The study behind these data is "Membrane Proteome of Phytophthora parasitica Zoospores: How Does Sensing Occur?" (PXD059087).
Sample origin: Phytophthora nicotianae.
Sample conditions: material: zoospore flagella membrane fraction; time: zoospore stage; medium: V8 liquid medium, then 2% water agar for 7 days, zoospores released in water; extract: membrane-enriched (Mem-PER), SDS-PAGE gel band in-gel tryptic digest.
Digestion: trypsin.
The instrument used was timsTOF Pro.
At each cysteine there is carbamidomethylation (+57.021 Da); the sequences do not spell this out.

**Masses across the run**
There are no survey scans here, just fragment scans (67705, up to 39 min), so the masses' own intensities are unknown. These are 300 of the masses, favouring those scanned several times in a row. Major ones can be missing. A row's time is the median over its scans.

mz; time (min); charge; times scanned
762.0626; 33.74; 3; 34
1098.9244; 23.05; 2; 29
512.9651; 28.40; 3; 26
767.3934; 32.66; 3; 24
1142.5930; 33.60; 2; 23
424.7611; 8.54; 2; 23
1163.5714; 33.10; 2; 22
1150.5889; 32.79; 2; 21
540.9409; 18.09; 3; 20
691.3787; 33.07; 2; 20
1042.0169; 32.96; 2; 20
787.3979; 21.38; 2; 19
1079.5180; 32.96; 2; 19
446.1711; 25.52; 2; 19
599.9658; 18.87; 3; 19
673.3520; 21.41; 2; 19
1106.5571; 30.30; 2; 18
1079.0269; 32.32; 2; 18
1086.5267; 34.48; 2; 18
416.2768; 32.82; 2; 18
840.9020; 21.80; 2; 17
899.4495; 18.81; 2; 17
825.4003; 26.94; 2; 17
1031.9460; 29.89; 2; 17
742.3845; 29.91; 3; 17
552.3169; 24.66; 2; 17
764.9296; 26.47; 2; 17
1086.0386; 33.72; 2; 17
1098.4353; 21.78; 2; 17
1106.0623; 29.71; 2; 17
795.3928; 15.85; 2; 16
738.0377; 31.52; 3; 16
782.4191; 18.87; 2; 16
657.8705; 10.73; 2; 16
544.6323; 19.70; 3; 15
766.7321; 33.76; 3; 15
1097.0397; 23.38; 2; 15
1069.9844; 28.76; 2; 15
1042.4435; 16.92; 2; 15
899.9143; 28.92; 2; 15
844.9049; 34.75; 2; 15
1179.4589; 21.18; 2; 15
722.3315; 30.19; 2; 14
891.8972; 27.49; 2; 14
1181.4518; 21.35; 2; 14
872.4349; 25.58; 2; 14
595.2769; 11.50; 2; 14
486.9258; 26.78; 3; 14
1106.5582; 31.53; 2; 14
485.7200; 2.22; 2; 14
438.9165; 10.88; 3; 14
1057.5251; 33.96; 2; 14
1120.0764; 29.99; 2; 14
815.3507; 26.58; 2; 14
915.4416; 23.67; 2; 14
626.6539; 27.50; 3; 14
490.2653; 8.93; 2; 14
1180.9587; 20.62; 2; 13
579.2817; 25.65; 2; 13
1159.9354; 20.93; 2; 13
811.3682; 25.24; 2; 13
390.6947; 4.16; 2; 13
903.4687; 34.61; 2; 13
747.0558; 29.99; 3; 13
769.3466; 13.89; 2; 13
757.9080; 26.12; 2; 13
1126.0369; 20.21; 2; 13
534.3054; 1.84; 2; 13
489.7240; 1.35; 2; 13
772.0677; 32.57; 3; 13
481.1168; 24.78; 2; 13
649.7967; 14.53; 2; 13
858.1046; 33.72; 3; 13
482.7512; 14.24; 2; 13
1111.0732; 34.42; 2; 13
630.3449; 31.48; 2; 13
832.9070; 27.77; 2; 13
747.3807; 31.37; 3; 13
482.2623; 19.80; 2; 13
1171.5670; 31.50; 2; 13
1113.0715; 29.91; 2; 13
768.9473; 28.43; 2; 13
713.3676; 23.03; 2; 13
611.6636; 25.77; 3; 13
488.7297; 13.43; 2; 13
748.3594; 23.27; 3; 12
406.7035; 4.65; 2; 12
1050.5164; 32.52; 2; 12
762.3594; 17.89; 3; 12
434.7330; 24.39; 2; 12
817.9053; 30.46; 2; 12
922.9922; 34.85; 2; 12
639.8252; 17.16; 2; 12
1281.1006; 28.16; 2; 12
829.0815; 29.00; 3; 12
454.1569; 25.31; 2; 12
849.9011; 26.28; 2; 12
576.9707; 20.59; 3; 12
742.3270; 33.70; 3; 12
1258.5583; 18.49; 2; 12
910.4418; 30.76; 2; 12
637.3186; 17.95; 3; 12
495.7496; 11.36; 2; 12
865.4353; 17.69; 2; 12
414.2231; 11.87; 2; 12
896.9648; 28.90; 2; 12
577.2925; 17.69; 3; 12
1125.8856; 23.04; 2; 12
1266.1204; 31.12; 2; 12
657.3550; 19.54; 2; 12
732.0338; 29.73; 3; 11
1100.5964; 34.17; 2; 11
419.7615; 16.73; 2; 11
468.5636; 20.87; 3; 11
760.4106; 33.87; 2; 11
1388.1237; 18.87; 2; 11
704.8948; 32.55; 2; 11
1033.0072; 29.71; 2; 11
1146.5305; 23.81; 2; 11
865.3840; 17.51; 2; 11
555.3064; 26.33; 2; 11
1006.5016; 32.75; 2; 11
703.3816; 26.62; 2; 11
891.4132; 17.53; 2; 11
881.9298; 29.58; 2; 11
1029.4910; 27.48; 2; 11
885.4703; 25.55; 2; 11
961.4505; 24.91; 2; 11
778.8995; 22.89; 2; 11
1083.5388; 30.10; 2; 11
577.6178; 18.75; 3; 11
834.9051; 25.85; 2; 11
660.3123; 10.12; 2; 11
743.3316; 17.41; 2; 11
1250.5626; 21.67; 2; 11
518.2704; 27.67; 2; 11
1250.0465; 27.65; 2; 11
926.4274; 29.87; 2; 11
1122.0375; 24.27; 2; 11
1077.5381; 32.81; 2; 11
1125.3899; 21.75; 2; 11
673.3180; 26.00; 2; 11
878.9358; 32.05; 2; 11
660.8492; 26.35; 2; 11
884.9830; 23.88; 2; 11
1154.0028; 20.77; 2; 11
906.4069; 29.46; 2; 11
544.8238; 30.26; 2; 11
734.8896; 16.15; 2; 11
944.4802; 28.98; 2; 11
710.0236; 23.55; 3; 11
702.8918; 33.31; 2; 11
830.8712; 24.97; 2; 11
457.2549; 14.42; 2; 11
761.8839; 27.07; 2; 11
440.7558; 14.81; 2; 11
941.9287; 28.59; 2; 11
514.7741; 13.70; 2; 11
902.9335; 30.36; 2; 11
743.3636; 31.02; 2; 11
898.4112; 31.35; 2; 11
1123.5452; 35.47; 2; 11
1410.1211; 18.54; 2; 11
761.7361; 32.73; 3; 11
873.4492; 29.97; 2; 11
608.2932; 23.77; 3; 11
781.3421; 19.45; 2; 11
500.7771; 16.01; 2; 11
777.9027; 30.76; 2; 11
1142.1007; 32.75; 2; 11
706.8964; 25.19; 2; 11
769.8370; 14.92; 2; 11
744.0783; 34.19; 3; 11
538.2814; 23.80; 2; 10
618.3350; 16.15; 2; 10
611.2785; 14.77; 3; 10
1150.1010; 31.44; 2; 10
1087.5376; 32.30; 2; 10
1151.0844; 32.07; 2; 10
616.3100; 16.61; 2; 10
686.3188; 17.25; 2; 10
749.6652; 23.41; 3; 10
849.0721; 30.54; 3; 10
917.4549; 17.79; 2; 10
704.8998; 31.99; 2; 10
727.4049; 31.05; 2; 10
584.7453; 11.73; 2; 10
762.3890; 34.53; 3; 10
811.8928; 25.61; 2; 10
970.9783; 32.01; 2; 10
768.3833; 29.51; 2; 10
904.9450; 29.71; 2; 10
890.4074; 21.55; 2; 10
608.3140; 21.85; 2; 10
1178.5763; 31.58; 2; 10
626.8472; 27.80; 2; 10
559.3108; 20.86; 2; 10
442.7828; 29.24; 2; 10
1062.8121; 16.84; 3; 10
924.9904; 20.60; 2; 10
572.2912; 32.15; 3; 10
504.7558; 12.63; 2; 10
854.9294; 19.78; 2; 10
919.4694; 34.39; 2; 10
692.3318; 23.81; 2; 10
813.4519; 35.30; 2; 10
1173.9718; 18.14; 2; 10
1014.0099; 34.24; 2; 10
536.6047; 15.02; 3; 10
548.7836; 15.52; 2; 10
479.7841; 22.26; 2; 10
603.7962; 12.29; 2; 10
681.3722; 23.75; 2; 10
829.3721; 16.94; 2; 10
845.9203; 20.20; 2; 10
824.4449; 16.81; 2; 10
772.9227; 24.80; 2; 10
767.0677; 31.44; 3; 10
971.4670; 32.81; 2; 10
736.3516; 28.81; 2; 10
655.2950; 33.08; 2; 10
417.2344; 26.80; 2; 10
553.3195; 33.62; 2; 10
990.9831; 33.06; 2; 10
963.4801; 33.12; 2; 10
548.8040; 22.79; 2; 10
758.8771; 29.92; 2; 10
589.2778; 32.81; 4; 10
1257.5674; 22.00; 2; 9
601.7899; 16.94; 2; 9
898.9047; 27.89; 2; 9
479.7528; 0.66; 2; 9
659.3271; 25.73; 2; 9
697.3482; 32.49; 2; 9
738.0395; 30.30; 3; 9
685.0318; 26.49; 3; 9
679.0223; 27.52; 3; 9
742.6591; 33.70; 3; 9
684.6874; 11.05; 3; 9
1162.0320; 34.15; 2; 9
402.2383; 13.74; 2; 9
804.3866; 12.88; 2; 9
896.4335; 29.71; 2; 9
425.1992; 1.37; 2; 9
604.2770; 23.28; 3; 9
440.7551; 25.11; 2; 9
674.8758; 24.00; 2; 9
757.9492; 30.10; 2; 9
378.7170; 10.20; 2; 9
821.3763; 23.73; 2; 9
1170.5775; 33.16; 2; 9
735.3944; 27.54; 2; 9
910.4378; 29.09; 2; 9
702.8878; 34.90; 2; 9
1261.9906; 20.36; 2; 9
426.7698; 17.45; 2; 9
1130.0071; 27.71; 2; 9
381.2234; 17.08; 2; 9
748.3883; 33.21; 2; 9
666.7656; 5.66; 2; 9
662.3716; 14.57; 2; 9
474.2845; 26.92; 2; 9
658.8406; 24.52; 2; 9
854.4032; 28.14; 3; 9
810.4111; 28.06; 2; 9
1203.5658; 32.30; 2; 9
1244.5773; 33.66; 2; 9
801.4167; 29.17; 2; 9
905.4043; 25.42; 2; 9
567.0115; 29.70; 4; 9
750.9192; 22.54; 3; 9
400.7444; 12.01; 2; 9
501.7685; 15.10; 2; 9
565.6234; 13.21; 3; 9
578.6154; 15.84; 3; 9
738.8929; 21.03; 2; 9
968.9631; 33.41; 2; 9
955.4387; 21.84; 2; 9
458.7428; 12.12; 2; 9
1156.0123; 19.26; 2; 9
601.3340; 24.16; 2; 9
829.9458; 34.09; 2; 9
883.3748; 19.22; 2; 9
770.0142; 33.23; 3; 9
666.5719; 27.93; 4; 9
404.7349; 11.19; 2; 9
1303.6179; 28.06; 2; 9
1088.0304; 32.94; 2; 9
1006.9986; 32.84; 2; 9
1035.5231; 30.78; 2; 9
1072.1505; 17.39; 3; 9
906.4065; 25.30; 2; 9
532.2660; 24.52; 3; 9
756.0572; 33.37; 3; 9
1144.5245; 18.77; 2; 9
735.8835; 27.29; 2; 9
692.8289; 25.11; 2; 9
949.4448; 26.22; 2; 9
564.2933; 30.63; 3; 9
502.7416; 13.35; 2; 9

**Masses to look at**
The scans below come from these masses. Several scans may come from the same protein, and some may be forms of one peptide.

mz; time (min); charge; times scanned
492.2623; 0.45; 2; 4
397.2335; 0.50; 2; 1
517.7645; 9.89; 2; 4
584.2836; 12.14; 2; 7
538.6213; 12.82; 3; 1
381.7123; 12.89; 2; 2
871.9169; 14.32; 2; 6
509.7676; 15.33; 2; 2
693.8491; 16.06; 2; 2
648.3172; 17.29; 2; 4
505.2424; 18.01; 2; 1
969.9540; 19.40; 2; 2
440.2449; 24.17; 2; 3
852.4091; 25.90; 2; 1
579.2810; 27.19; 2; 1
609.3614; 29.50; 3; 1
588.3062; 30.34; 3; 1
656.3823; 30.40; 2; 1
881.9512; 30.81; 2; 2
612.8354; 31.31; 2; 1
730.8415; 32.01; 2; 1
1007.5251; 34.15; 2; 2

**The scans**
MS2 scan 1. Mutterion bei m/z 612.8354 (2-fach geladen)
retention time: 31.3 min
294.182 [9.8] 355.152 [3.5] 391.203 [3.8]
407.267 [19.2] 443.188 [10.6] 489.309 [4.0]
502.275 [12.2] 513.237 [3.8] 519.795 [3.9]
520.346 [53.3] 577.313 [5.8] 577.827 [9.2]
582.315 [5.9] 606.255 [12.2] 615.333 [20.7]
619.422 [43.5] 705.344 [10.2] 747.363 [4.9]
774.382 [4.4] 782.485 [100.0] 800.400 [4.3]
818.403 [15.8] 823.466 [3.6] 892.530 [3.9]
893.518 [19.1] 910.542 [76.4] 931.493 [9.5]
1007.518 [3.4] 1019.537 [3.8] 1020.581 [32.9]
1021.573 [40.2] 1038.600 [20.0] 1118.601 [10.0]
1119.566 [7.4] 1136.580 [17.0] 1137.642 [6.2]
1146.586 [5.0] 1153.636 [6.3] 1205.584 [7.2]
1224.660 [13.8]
Fragment ions: y2 +FK at 294.18, y3 +L at 407.27, y4 +L at 520.35, y5 +V at 619.42, y6 +Y at 782.49, y7 +Q at 910.54, y8 +Q at 1038.60, y8++ at 519.80, y9 +D at 1153.64, y9++ at 577.31, b4 at 443.19, b5 +Y at 606.26, b7 +VL at 818.40, b8 +L at 931.49, y7-NH3 at 893.52, y8-NH3 at 1021.57, y9-NH3 at 1136.58, b7-H2O at 800.40, precursor at 1224.66, internal YVLL at 489.31
Match: ADQQYVLLFK [confident]

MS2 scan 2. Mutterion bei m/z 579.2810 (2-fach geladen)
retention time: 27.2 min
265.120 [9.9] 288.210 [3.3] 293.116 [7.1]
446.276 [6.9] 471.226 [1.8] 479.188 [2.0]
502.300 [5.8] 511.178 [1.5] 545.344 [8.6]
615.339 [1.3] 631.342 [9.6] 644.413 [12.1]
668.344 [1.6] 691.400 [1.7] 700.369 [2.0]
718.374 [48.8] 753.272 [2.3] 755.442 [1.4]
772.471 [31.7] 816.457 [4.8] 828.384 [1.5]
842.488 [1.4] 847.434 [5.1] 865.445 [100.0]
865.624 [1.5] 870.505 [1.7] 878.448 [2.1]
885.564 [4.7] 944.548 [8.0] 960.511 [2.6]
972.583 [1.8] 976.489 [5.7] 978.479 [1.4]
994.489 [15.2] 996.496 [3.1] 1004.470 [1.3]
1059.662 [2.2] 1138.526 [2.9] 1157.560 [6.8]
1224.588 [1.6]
Fragment ions: y4 at 502.30, y5 +E at 631.34, y6 +S at 718.37, y7 +F at 865.45, y8 +E at 994.49, b2 +YE at 293.12, y6-H2O at 700.37, y7-H2O at 847.43, b6-H2O at 753.27, a2 at 265.12
Match: YEFSEDVLR [confident]

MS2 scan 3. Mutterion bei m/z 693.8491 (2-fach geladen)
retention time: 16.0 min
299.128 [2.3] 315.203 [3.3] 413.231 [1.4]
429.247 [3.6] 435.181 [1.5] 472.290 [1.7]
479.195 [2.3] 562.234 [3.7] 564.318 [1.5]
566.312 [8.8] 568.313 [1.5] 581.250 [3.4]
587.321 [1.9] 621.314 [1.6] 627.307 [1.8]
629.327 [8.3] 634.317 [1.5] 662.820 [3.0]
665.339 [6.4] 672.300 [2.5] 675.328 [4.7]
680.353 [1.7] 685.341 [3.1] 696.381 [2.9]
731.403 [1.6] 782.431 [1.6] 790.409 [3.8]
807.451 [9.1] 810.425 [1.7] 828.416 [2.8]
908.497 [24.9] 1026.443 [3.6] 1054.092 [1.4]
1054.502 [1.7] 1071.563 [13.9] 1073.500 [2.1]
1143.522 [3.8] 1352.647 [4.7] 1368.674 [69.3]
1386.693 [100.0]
Fragment ions: y3 +APK at 315.20, y4 +N at 429.25, y5 +H at 566.31, y7 +LQ at 807.45, y8 +T at 908.50, y9 +Y at 1071.56, y10++ +W at 629.33, b3 +EWY at 479.20, b9 at 1143.52, b4-H2O at 562.23, precursor-NH3++ at 685.34, precursor at 1386.69
Match: EWYTLQHNAPK [confident]

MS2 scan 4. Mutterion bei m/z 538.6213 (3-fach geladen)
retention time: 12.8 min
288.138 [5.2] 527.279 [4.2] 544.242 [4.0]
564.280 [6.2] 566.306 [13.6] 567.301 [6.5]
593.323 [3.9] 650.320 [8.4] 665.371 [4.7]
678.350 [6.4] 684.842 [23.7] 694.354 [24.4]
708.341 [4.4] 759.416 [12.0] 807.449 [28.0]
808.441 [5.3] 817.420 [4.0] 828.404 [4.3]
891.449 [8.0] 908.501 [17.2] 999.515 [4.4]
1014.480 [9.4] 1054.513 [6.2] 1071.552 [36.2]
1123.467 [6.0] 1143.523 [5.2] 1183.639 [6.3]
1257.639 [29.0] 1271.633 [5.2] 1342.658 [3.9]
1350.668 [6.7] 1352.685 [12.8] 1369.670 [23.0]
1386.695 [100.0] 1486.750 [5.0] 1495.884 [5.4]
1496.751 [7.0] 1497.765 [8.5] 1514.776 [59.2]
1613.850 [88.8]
Compared with scan 3, the neutral mass is about 227.16 Da heavier. Shared peaks include scan 3's y5, y7, y8 and y9.
Fragment ions: y5 at 566.31, y6 +Q at 694.35, y7 +L at 807.45, y8 +T at 908.50, y9 +Y at 1071.55, y10 +W at 1257.64, y11 +E at 1386.70, y12 +K at 1514.78, b10++ at 650.32, y9-NH3 at 1054.51, y9-H2O++ at 527.28, y11-NH3 at 1369.67, y11-H2O++ at 684.84, y12-H2O at 1496.75, y12-NH3 at 1497.77, b11-H2O at 1352.69, precursor at 1613.85, internal WYTL at 564.28
Match: VKEWYTLQHNAPK [confident]

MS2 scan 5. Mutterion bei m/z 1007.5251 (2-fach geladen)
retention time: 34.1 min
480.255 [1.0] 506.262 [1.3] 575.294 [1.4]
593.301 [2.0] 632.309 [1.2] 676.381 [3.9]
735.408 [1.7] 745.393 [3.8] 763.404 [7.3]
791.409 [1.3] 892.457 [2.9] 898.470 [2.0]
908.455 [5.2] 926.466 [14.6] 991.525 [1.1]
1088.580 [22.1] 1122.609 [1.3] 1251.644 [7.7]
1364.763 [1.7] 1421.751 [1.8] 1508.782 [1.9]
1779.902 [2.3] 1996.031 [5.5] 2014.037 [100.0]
Fragment ions: y4 at 480.26, y6 +PV at 676.38, y7 +D at 791.41, y8 +T at 892.46, y9 +V at 991.53, y10 +P at 1088.58, y11 +Y at 1251.64, y13 +GL at 1421.75, y14 +S at 1508.78, b5 at 506.26, b6 +S at 593.30, b8 +GL at 763.40, b9 +Y at 926.47, b7-H2O at 632.31, b8-H2O at 745.39, b9-H2O at 908.46, a8 at 735.41, a9 at 898.47, precursor at 2014.04
Match: YAGTLSGLYPVTDPVAAYR [confident]

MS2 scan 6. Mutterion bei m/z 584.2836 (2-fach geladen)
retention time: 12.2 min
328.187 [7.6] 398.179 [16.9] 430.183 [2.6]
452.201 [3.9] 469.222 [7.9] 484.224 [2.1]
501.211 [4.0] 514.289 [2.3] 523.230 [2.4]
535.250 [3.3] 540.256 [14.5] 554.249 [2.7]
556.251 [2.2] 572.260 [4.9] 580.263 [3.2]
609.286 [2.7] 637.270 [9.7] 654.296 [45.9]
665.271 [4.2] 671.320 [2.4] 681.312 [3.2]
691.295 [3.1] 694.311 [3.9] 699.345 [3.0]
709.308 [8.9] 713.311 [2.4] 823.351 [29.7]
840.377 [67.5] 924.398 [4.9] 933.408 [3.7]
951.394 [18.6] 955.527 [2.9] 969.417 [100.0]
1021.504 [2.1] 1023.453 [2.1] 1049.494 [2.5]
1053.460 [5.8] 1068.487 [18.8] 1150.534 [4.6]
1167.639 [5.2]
Fragment ions: y3 +HNQ at 398.18, y5 +AA at 540.26, y6 +N at 654.30, y7 +W at 840.38, y8 +E at 969.42, y9 +V at 1068.49, b3 +VVE at 328.19, b6 +WNA at 699.35, y5-NH3 at 523.23, y6-NH3 at 637.27, y7-NH3 at 823.35, internal EWNA at 501.21
Match: VVEWNAAHNQ [confident]

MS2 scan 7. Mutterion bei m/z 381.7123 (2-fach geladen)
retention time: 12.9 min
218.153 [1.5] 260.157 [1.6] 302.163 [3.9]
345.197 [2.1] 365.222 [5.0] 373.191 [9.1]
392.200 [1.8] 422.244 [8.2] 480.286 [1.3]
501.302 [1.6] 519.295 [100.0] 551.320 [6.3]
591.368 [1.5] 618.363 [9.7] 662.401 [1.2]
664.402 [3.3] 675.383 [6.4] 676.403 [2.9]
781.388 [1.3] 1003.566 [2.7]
Fragment ions: y2 +AK at 218.15, y3 +F at 365.22, y4 +G at 422.24, y5 +P at 519.30, y5++ at 260.16, y6 +V at 618.36, y7 +G at 675.38, internal PGFA at 373.19
Match: SGVPGFAK [confident]

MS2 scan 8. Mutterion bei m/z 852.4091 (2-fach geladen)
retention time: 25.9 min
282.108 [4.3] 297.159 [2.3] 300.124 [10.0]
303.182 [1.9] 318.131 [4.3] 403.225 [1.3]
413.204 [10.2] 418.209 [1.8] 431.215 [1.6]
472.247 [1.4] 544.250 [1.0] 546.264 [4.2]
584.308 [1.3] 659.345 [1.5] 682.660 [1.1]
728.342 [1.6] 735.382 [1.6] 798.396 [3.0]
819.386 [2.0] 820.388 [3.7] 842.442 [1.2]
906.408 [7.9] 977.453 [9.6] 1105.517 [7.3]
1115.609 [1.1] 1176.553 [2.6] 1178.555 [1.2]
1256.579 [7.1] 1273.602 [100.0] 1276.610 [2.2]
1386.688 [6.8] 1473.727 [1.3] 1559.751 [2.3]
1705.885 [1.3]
Fragment ions: y2 +QR at 303.18, y3 +D at 418.21, y4 +Q at 546.26, y5 +L at 659.35, y6 +C at 819.39, y7 +S at 906.41, y8 +A at 977.45, y9 +Q at 1105.52, y10 +A at 1176.55, y11 +P at 1273.60, y12 +L at 1386.69, y13 +S at 1473.73, b3 +[+42.0106]-TSS at 318.13, b4 +L at 431.22, b8 at 798.40, y9-H2O++ at 544.25, y11-NH3 at 1256.58, y13-H2O++ at 728.34, b3-H2O at 300.12, b4-H2O at 413.20, internal PAQ at 297.16
Match: [+42.0106]-TSSLPAQASCLQDQR [confident]

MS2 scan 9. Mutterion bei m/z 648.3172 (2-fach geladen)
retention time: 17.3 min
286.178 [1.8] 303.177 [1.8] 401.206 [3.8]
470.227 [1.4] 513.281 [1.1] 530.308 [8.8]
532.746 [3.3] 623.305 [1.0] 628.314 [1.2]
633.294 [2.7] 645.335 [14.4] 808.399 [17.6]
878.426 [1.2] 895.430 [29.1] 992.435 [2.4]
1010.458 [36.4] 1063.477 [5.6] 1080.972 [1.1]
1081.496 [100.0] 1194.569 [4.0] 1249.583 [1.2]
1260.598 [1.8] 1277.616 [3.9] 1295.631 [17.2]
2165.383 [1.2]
Fragment ions: y2 +QR at 303.18, y4 +NL at 530.31, y5 +D at 645.34, y6 +Y at 808.40, y7 +S at 895.43, y8 +D at 1010.46, y9 +A at 1081.50, y10 +I at 1194.57, b3 +TIA at 286.18, b4 +D at 401.21, y4-NH3 at 513.28, y5-NH3 at 628.31, y9-H2O at 1063.48, b5-H2O at 470.23, b6-H2O at 633.29, precursor at 1295.63
Match: TIADSYDNLQR [confident]

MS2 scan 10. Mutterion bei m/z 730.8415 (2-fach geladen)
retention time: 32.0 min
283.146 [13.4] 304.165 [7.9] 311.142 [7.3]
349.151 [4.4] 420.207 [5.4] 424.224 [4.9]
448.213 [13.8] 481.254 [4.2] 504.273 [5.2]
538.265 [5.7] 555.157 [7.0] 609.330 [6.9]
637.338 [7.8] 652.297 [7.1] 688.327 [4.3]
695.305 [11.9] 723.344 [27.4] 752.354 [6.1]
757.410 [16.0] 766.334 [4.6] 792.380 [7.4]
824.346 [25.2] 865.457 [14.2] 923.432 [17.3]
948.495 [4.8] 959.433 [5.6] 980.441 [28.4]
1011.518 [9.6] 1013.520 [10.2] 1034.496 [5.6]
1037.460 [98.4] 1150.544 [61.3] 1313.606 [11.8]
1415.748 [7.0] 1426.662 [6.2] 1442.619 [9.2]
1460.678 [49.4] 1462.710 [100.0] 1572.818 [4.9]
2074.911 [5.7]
Fragment ions: y2 +ER at 304.17, y5 +FED at 695.31, y6 +E at 824.35, y7 +V at 923.43, y8 +G at 980.44, y9 +G at 1037.46, y10 +I at 1150.54, y11 +Y at 1313.61, b2 +FY at 311.14, b3 +I at 424.22, b4 +G at 481.25, b5 +G at 538.27, b6 +V at 637.34, a2 at 283.15, precursor at 1460.68
Match: FYIGGVEFEDER [confident]

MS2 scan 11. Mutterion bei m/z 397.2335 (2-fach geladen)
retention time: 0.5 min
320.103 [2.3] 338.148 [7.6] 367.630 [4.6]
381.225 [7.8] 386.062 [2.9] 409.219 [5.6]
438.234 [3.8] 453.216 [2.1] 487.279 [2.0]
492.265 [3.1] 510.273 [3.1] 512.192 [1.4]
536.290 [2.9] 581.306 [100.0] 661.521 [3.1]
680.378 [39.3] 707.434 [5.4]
Fragment ions: y3 +HPK at 381.23, y4 +E at 510.27, y5 +A at 581.31, y6 +V at 680.38, y4-H2O at 492.27, internal AEH at 338.15
Match: LVAEHPK [confident]

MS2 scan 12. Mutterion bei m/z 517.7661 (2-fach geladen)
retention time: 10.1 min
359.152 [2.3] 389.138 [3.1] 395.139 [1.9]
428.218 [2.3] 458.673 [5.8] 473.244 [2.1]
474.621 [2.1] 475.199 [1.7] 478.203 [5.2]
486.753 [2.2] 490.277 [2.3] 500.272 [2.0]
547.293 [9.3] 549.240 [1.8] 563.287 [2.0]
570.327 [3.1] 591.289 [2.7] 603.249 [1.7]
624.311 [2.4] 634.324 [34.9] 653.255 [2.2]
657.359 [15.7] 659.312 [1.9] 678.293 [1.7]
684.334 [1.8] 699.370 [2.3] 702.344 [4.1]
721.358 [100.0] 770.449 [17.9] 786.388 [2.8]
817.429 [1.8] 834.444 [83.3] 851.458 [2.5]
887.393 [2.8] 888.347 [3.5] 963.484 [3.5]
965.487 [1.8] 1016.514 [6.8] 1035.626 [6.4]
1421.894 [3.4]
Fragment ions: y4 at 490.28, y5 +G at 547.29, y6 +S at 634.32, y7 +S at 721.36, y8 +L at 834.44, y9 +E at 963.48, y4-NH3 at 473.24, y6-CH4SO at 570.33, y7-CH4SO at 657.36, y8-CH4SO at 770.45
Match: AELSSGM[+15.9949]VPK [confident]

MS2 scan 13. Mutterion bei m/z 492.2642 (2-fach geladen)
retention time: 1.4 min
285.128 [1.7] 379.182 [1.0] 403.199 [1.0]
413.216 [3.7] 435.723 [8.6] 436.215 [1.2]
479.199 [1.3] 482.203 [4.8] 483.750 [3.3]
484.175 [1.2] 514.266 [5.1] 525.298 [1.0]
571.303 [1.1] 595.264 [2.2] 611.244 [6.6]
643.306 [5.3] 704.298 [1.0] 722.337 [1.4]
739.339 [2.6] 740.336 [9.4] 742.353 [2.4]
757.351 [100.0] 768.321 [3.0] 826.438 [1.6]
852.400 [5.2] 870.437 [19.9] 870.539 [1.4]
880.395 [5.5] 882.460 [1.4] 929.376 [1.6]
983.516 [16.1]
Fragment ions: y3 +HEK at 413.22, y4 +T at 514.27, y5 +E at 643.31, y6 +N at 757.35, y6++ at 379.18, y7 +I at 870.44, y7++ at 435.72, b5 at 571.30, y6-H2O at 739.34, y6-NH3 at 740.34, precursor-NH3++ at 483.75, precursor at 983.52, internal NETH at 482.20
Match: LINETHEK [confident]

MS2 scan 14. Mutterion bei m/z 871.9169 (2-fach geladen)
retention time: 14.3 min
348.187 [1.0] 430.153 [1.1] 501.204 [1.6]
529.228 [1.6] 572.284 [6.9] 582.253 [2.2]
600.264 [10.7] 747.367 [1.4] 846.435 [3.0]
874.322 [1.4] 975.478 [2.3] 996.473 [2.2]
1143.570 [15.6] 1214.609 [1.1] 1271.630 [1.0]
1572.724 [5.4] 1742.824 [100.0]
Fragment ions: y4 at 348.19, y8 at 747.37, y9 +V at 846.44, y10 +E at 975.48, y12 +PA at 1143.57, y12++ at 572.28, y13 +A at 1214.61, y14 +G at 1271.63, y17 +GED at 1572.72, b6 at 529.23, b7 +A at 600.26, b11 at 996.47, b7-H2O at 582.25, precursor at 1742.82
Match: VAGEDGAPAEVQDGVGSGK [probable]

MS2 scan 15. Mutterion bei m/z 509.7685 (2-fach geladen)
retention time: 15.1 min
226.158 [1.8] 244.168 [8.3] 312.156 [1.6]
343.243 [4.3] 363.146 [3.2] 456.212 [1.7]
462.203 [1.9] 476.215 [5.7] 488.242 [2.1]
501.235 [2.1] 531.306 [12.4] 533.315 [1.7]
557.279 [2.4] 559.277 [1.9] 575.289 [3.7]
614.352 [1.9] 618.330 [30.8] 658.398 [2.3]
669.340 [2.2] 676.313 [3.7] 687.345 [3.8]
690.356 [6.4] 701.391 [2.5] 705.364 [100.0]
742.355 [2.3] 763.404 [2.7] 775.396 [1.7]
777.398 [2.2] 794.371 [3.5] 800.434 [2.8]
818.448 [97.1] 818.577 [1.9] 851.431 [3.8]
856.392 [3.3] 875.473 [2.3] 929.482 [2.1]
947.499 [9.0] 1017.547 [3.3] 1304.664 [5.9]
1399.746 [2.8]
Compared with scan 12, this peptide measures about 16.00 Da lighter. Shifted by that mass: scan 12's y5 to 531.31, y6 to 618.33, y7 to 705.36, y8 to 818.45, y9 to 947.50.
Fragment ions: y2 +PK at 244.17, y3 +V at 343.24, y5 +GM at 531.31, y6 +S at 618.33, y7 +S at 705.36, y8 +L at 818.45, y9 +E at 947.50, b5 at 488.24, b7 +GM at 676.31, y2-H2O at 226.16, y7-H2O at 687.35, y8-H2O at 800.43, y9-H2O at 929.48
Match: AELSSGMVPK [confident]

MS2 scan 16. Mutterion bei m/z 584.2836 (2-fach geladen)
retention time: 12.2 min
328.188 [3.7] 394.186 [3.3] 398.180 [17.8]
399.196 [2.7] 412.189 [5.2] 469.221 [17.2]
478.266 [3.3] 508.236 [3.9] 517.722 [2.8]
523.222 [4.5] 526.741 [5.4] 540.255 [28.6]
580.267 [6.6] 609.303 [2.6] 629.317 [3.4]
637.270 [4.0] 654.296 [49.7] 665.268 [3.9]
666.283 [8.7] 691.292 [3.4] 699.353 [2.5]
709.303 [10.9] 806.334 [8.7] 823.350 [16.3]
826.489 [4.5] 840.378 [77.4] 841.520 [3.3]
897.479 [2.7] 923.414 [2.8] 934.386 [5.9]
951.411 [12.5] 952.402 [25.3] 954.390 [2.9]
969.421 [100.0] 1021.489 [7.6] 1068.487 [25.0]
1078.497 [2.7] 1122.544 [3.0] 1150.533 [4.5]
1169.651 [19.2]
Same precursor as scan 6 and at about the same time. The peaks in common include scan 6's b3, b6, y3, y5, y6, y7, y8 and y9.
Fragment ions: y3 +HNQ at 398.18, y4 +A at 469.22, y5 +A at 540.26, y6 +N at 654.30, y7 +W at 840.38, y8 +E at 969.42, y9 +V at 1068.49, b3 +VVE at 328.19, b6 +WNA at 699.35, b9 +AHN at 1021.49, y6-NH3 at 637.27, y7-NH3 at 823.35, y8-H2O at 951.41, y8-NH3 at 952.40, internal NAAH at 394.19
Match: VVEWNAAHNQ [confident]

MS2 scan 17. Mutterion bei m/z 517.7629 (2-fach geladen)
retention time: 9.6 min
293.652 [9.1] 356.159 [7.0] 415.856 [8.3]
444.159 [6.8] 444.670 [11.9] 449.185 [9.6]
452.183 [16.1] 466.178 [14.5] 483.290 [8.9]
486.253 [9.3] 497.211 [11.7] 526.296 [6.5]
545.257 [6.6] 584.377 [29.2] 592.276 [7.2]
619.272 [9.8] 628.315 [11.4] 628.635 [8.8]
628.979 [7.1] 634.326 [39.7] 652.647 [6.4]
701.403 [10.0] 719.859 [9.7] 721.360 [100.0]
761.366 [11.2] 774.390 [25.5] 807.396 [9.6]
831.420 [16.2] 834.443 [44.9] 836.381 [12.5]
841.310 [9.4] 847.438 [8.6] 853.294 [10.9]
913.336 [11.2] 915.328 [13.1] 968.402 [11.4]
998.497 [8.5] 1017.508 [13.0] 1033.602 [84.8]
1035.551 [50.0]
Same precursor as scan 12. The peaks in common include scan 12's y6, y7 and y8.
Fragment ions: y6 at 634.33, y7 +S at 721.36, y8 +L at 834.44, b6 at 545.26, y5-CH4SO at 483.29
Match: AELSSGM[+15.9949]VPK [probable]

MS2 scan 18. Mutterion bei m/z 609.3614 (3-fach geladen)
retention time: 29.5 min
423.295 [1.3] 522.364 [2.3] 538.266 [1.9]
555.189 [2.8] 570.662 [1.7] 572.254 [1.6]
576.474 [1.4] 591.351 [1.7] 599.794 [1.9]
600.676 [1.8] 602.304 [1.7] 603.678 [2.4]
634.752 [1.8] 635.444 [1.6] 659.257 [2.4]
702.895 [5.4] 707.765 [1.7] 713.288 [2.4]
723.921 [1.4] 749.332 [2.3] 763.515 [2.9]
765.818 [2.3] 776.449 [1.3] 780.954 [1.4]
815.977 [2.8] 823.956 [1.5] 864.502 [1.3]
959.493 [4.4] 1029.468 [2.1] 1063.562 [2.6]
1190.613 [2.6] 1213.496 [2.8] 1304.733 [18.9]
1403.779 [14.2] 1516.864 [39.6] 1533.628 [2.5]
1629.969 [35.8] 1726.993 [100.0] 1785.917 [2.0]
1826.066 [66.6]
Fragment ions: y7 at 776.45, y10 +GTE at 1063.56, y13 +VLQ at 1403.78, y14 +L at 1516.86, y15 +L at 1629.97, y16 +P at 1726.99, b4 at 423.30, b5 +V at 522.36, b6 +L at 635.44, b7 +Q at 763.52, precursor-NH3+++ at 603.68, precursor at 1826.07
Match: VPLLVLQGTEDKVTSVK [confident]

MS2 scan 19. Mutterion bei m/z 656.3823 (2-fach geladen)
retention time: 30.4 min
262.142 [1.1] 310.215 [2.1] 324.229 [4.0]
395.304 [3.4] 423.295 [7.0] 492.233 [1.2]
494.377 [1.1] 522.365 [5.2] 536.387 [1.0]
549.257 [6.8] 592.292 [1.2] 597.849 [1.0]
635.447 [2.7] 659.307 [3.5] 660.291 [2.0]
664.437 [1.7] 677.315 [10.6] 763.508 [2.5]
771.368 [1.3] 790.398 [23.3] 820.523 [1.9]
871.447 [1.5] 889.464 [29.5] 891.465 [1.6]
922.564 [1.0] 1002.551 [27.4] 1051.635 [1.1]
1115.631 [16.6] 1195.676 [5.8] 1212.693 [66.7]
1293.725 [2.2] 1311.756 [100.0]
Against scan 18, this peptide measures about 514.31 Da lighter. Shared peaks include that scan's b4, b5, b6 and b7. Moved by the same mass: scan 18's y7 to 262.14 (y2 here), y10 to 549.26 (y5 here), y13 to 889.46 (y8 here), y14 to 1002.55 (y9 here), y16 to 1212.69 (y11 here).
Fragment ions: y2 +DK at 262.14, y4 +TE at 492.23, y5 +G at 549.26, y6 +Q at 677.32, y7 +L at 790.40, y8 +V at 889.46, y9 +L at 1002.55, y10 +L at 1115.63, y11 +P at 1212.69, b3 +VPL at 310.22, b4 +L at 423.30, b5 +V at 522.37, b6 +L at 635.45, b7 +Q at 763.51, b8 +G at 820.52, y6-H2O at 659.31, y6-NH3 at 660.29, y8-H2O at 871.45, y11-NH3 at 1195.68, y11-H2O++ at 597.85, a4 at 395.30, precursor at 1311.76, internal PLL at 324.23, internal PLLVL at 536.39
Match: VPLLVLQGTEDK [confident]

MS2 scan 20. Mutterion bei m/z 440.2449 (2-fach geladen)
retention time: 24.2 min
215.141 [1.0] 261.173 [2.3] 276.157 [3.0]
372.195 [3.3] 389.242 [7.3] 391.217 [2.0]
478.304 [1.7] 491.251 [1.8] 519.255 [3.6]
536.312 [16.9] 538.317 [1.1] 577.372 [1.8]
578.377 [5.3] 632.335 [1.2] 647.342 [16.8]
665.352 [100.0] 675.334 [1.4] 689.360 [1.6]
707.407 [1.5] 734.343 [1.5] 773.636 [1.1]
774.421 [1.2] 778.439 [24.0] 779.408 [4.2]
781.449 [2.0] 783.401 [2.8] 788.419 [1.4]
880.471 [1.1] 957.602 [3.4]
Fragment ions: y2 +EK at 276.16, y3 +L at 389.24, y4 +F at 536.31, y5 +E at 665.35, y6 +L at 778.44, b2 +TL at 215.14, b4 +EF at 491.25, y5-H2O at 647.34
Match: TLEFLEK [confident]

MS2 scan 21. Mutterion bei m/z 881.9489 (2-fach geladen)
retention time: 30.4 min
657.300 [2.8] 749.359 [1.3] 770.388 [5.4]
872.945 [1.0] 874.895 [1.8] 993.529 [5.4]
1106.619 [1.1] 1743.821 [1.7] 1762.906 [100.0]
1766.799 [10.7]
Fragment ions: y9 at 993.53, y10 +I at 1106.62, b6 at 657.30, b7 +I at 770.39, precursor-H2O++ at 872.95, precursor at 1762.91
Match: AGYIDHIPTTVLDGYK [possible]

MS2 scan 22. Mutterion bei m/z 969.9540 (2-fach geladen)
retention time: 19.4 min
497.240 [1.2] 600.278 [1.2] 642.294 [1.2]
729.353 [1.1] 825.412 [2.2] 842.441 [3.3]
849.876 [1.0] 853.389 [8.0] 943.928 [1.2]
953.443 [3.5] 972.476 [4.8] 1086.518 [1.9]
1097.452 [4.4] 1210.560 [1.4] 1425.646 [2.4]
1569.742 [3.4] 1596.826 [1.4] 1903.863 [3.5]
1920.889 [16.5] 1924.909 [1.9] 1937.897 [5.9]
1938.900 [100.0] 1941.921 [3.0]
Fragment ions: y5 at 642.29, y7 +PN at 853.39, y9 +ED at 1097.45, y10 +I at 1210.56, y12 +SQ at 1425.65, b7 at 729.35, b8 +I at 842.44, b10 +ED at 1086.52, b5-NH3 at 497.24, b8-NH3 at 825.41, precursor at 1938.90
Match: QLQGSSQIEDPNSTFCK [probable]

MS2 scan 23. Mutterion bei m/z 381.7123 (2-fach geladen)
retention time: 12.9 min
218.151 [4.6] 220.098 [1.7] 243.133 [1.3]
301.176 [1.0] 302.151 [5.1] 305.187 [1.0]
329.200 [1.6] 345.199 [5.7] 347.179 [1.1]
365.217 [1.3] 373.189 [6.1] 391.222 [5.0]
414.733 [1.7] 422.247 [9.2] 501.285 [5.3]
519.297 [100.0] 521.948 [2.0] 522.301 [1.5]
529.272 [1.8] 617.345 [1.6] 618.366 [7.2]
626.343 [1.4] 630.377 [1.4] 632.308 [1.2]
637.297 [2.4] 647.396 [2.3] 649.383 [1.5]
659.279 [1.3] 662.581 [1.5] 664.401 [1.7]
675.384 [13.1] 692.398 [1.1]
The same precursor as scan 7 and at about the same time. Shared peaks include that scan's y2, y3, y4, y5, y6 and y7.
Fragment ions: y2 +AK at 218.15, y3 +F at 365.22, y4 +G at 422.25, y5 +P at 519.30, y6 +V at 618.37, y7 +G at 675.38, y6-NH3++ at 301.18, internal PGF at 302.15, internal PGFA at 373.19
Match: SGVPGFAK [confident]

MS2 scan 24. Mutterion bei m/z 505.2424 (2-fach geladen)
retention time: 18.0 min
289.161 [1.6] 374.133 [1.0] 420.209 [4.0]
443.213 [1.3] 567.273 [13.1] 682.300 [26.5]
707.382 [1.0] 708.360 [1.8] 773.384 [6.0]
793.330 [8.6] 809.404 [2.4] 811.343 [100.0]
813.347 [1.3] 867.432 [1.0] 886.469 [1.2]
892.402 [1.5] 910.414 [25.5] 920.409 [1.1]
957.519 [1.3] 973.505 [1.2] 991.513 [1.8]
Fragment ions: y2 +NR at 289.16, y3 +M at 420.21, y4 +F at 567.27, y5 +D at 682.30, y6 +E at 811.34, y7 +V at 910.41, b4 at 443.21, y6-H2O at 793.33, y7-H2O at 892.40
Match: VVEDFMNR [confident]

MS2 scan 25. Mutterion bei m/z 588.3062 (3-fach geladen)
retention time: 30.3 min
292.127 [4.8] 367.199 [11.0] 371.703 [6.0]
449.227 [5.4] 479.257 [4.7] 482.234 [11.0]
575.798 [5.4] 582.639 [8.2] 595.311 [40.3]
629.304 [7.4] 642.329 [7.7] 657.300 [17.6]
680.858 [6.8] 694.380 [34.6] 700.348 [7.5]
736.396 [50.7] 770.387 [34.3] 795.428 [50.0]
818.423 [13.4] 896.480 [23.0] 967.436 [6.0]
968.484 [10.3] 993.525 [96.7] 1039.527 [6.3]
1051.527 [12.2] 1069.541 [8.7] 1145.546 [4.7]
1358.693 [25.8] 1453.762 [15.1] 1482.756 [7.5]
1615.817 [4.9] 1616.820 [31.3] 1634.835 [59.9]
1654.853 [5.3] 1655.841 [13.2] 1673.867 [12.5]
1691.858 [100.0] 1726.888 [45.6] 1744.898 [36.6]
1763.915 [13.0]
Fragment ions: y3 +GYK at 367.20, y4 +D at 482.23, y5 +L at 595.31, y6 +V at 694.38, y7 +T at 795.43, y8 +T at 896.48, y9 +P at 993.53, y12 +DHI at 1358.69, y13++ +I at 736.40, y14 +Y at 1634.84, y15 +G at 1691.86, b3 +AGY at 292.13, b6 +IDH at 657.30, b7 +I at 770.39, b9 +PT at 968.48, b10 +T at 1069.54, b15 at 1616.82, y13-H2O at 1453.76, y15-H2O at 1673.87, b10-H2O at 1051.53, b11-H2O++ at 575.80, a6 at 629.30, precursor-NH3+++ at 582.64
Match: AGYIDHIPTTVLDGYK [confident]

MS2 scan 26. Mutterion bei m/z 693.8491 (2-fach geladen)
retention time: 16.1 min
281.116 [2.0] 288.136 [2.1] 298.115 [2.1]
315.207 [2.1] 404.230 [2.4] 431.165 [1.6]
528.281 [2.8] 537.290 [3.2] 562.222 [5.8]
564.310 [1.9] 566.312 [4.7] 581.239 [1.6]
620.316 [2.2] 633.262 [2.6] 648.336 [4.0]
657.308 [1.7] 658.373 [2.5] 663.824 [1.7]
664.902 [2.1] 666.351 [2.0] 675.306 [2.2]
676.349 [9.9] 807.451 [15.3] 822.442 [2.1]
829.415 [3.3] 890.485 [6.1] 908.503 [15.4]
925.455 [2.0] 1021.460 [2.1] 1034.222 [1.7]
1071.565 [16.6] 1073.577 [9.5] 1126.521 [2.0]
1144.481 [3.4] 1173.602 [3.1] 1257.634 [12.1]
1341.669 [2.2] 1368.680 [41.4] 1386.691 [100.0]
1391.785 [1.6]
Same precursor as scan 3 and at about the same time. The peaks in common include scan 3's y3, y5, y7, y8 and y9.
Fragment ions: y3 +APK at 315.21, y5 +HN at 566.31, y7 +LQ at 807.45, y7++ at 404.23, y8 +T at 908.50, y9 +Y at 1071.57, y10 +W at 1257.63, y8-H2O at 890.49, y10-H2O++ at 620.32, a2 at 288.14, precursor at 1386.69
Match: EWYTLQHNAPK [confident]

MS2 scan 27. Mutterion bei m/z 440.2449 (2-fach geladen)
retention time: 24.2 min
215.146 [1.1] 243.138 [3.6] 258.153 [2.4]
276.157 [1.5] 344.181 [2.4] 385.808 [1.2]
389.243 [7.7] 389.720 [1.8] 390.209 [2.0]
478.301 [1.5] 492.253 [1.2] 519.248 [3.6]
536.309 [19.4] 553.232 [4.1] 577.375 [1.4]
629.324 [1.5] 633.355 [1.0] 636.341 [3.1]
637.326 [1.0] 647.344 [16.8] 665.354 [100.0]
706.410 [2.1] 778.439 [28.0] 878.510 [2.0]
Same precursor as scan 20 and at about the same time. Recurring here: that scan's y2, y3, y4, y5 and y6.
Fragment ions: y2 +EK at 276.16, y3 +L at 389.24, y4 +F at 536.31, y5 +E at 665.35, y6 +L at 778.44, y6++ at 389.72, b3 +TLE at 344.18, y5-H2O at 647.34, internal EFLE at 519.25
Match: TLEFLEK [confident]

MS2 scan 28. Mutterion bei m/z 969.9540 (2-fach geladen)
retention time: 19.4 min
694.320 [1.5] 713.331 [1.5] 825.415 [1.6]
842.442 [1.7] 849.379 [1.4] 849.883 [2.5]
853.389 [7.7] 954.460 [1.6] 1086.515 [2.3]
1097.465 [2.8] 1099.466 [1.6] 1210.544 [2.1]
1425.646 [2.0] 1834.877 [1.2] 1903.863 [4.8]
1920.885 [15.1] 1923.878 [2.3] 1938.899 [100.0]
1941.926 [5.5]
Same precursor as scan 22 and at about the same time. The peaks in common include scan 22's b8, b10, y7, y9, y10 and y12.
Fragment ions: y7 at 853.39, y9 +ED at 1097.47, y10 +I at 1210.54, y12 +SQ at 1425.65, y12++ at 713.33, y15++ +QGS at 849.38, b8 at 842.44, b10 +ED at 1086.52, b8-NH3 at 825.42, b9-NH3 at 954.46, precursor at 1938.90, y15++ isotope at 849.88
Match: QLQGSSQIEDPNSTFCK [probable]

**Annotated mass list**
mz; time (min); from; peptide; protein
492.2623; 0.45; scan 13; LINETHEK; Glutathione S-transferase 1 (A0A0W8CR83)
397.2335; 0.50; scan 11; LVAEHPK; Glutathione S-transferase 1 (A0A0W8CR83)
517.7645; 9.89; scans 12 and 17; AELSSGM[+15.9949]VPK; Glutathione S-transferase 1 (A0A0W8CR83)
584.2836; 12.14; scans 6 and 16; VVEWNAAHNQ; Glutathione S-transferase 1 (A0A0W8CR83)
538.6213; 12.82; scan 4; VKEWYTLQHNAPK; Glutathione S-transferase 1 (A0A0W8CR83)
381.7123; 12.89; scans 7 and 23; SGVPGFAK; Glutathione S-transferase 1 (A0A0W8CR83)
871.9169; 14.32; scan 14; VAGEDGAPAEVQDGVGSGK; Dynein light chain (W2MNG3)
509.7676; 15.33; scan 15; AELSSGMVPK; Glutathione S-transferase 1 (A0A0W8CR83)
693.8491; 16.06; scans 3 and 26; EWYTLQHNAPK; Glutathione S-transferase 1 (A0A0W8CR83)
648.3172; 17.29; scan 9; TIADSYDNLQR; Glutathione S-transferase 1 (A0A0W8CR83)
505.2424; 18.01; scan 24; VVEDFMNR; Serine aminopeptidase S33 domain-containing protein (W2GPK0)
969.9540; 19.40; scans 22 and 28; QLQGSSQIEDPNSTFCK; Serine aminopeptidase S33 domain-containing protein (W2GPK0)
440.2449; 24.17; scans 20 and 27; TLEFLEK; Glutathione S-transferase 1 (A0A0W8CR83)
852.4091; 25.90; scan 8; [+42.0106]-TSSLPAQASCLQDQR; Serine aminopeptidase S33 domain-containing protein (W2GPK0)
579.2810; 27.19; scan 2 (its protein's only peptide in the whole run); YEFSEDVLR; Ribonuclease Z (W2FLU1) (rests on one peptide)
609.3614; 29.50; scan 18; VPLLVLQGTEDKVTSVK; Serine aminopeptidase S33 domain-containing protein (W2GPK0)
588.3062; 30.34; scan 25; AGYIDHIPTTVLDGYK; Glutathione S-transferase 1 (A0A0W8CR83)
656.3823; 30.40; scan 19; VPLLVLQGTEDK; Serine aminopeptidase S33 domain-containing protein (W2GPK0)
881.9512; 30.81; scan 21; AGYIDHIPTTVLDGYK (uncertain); Glutathione S-transferase 1 (A0A0W8CR83), if the peptide is right
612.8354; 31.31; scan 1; ADQQYVLLFK; Dynein light chain (W2MNG3)
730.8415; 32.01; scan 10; FYIGGVEFEDER; Glutathione S-transferase 1 (A0A0W8CR83)
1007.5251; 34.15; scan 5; YAGTLSGLYPVTDPVAAYR; Glutathione S-transferase 1 (A0A0W8CR83)

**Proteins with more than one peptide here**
- Scans 1 and 14: 2 peptides of Dynein light chain (AM587_10004068, W2MNG3). These scans cover residues 9-27 and 105-114 of its 117 residues.
- Scans 3, 4, 5, 6, 7, 9, 10, 11, 12, 13, 15, 16, 17, 20, 23, 25, 26 and 27: 12 peptides of Glutathione S-transferase 1 (AM587_10004334, A0A0W8CR83). These scans cover residues 199-222, 229-241, 260-271, 308-326, 360-376, 407-425 and 429-445 of its 445 residues. Scan 21 may belong here too.
- Scans 8, 18, 19, 22, 24 and 28: 5 peptides of Serine aminopeptidase S33 domain-containing protein (L915_10769, W2GPK0). These scans cover residues 2-16 and 235-276 of its 327 residues.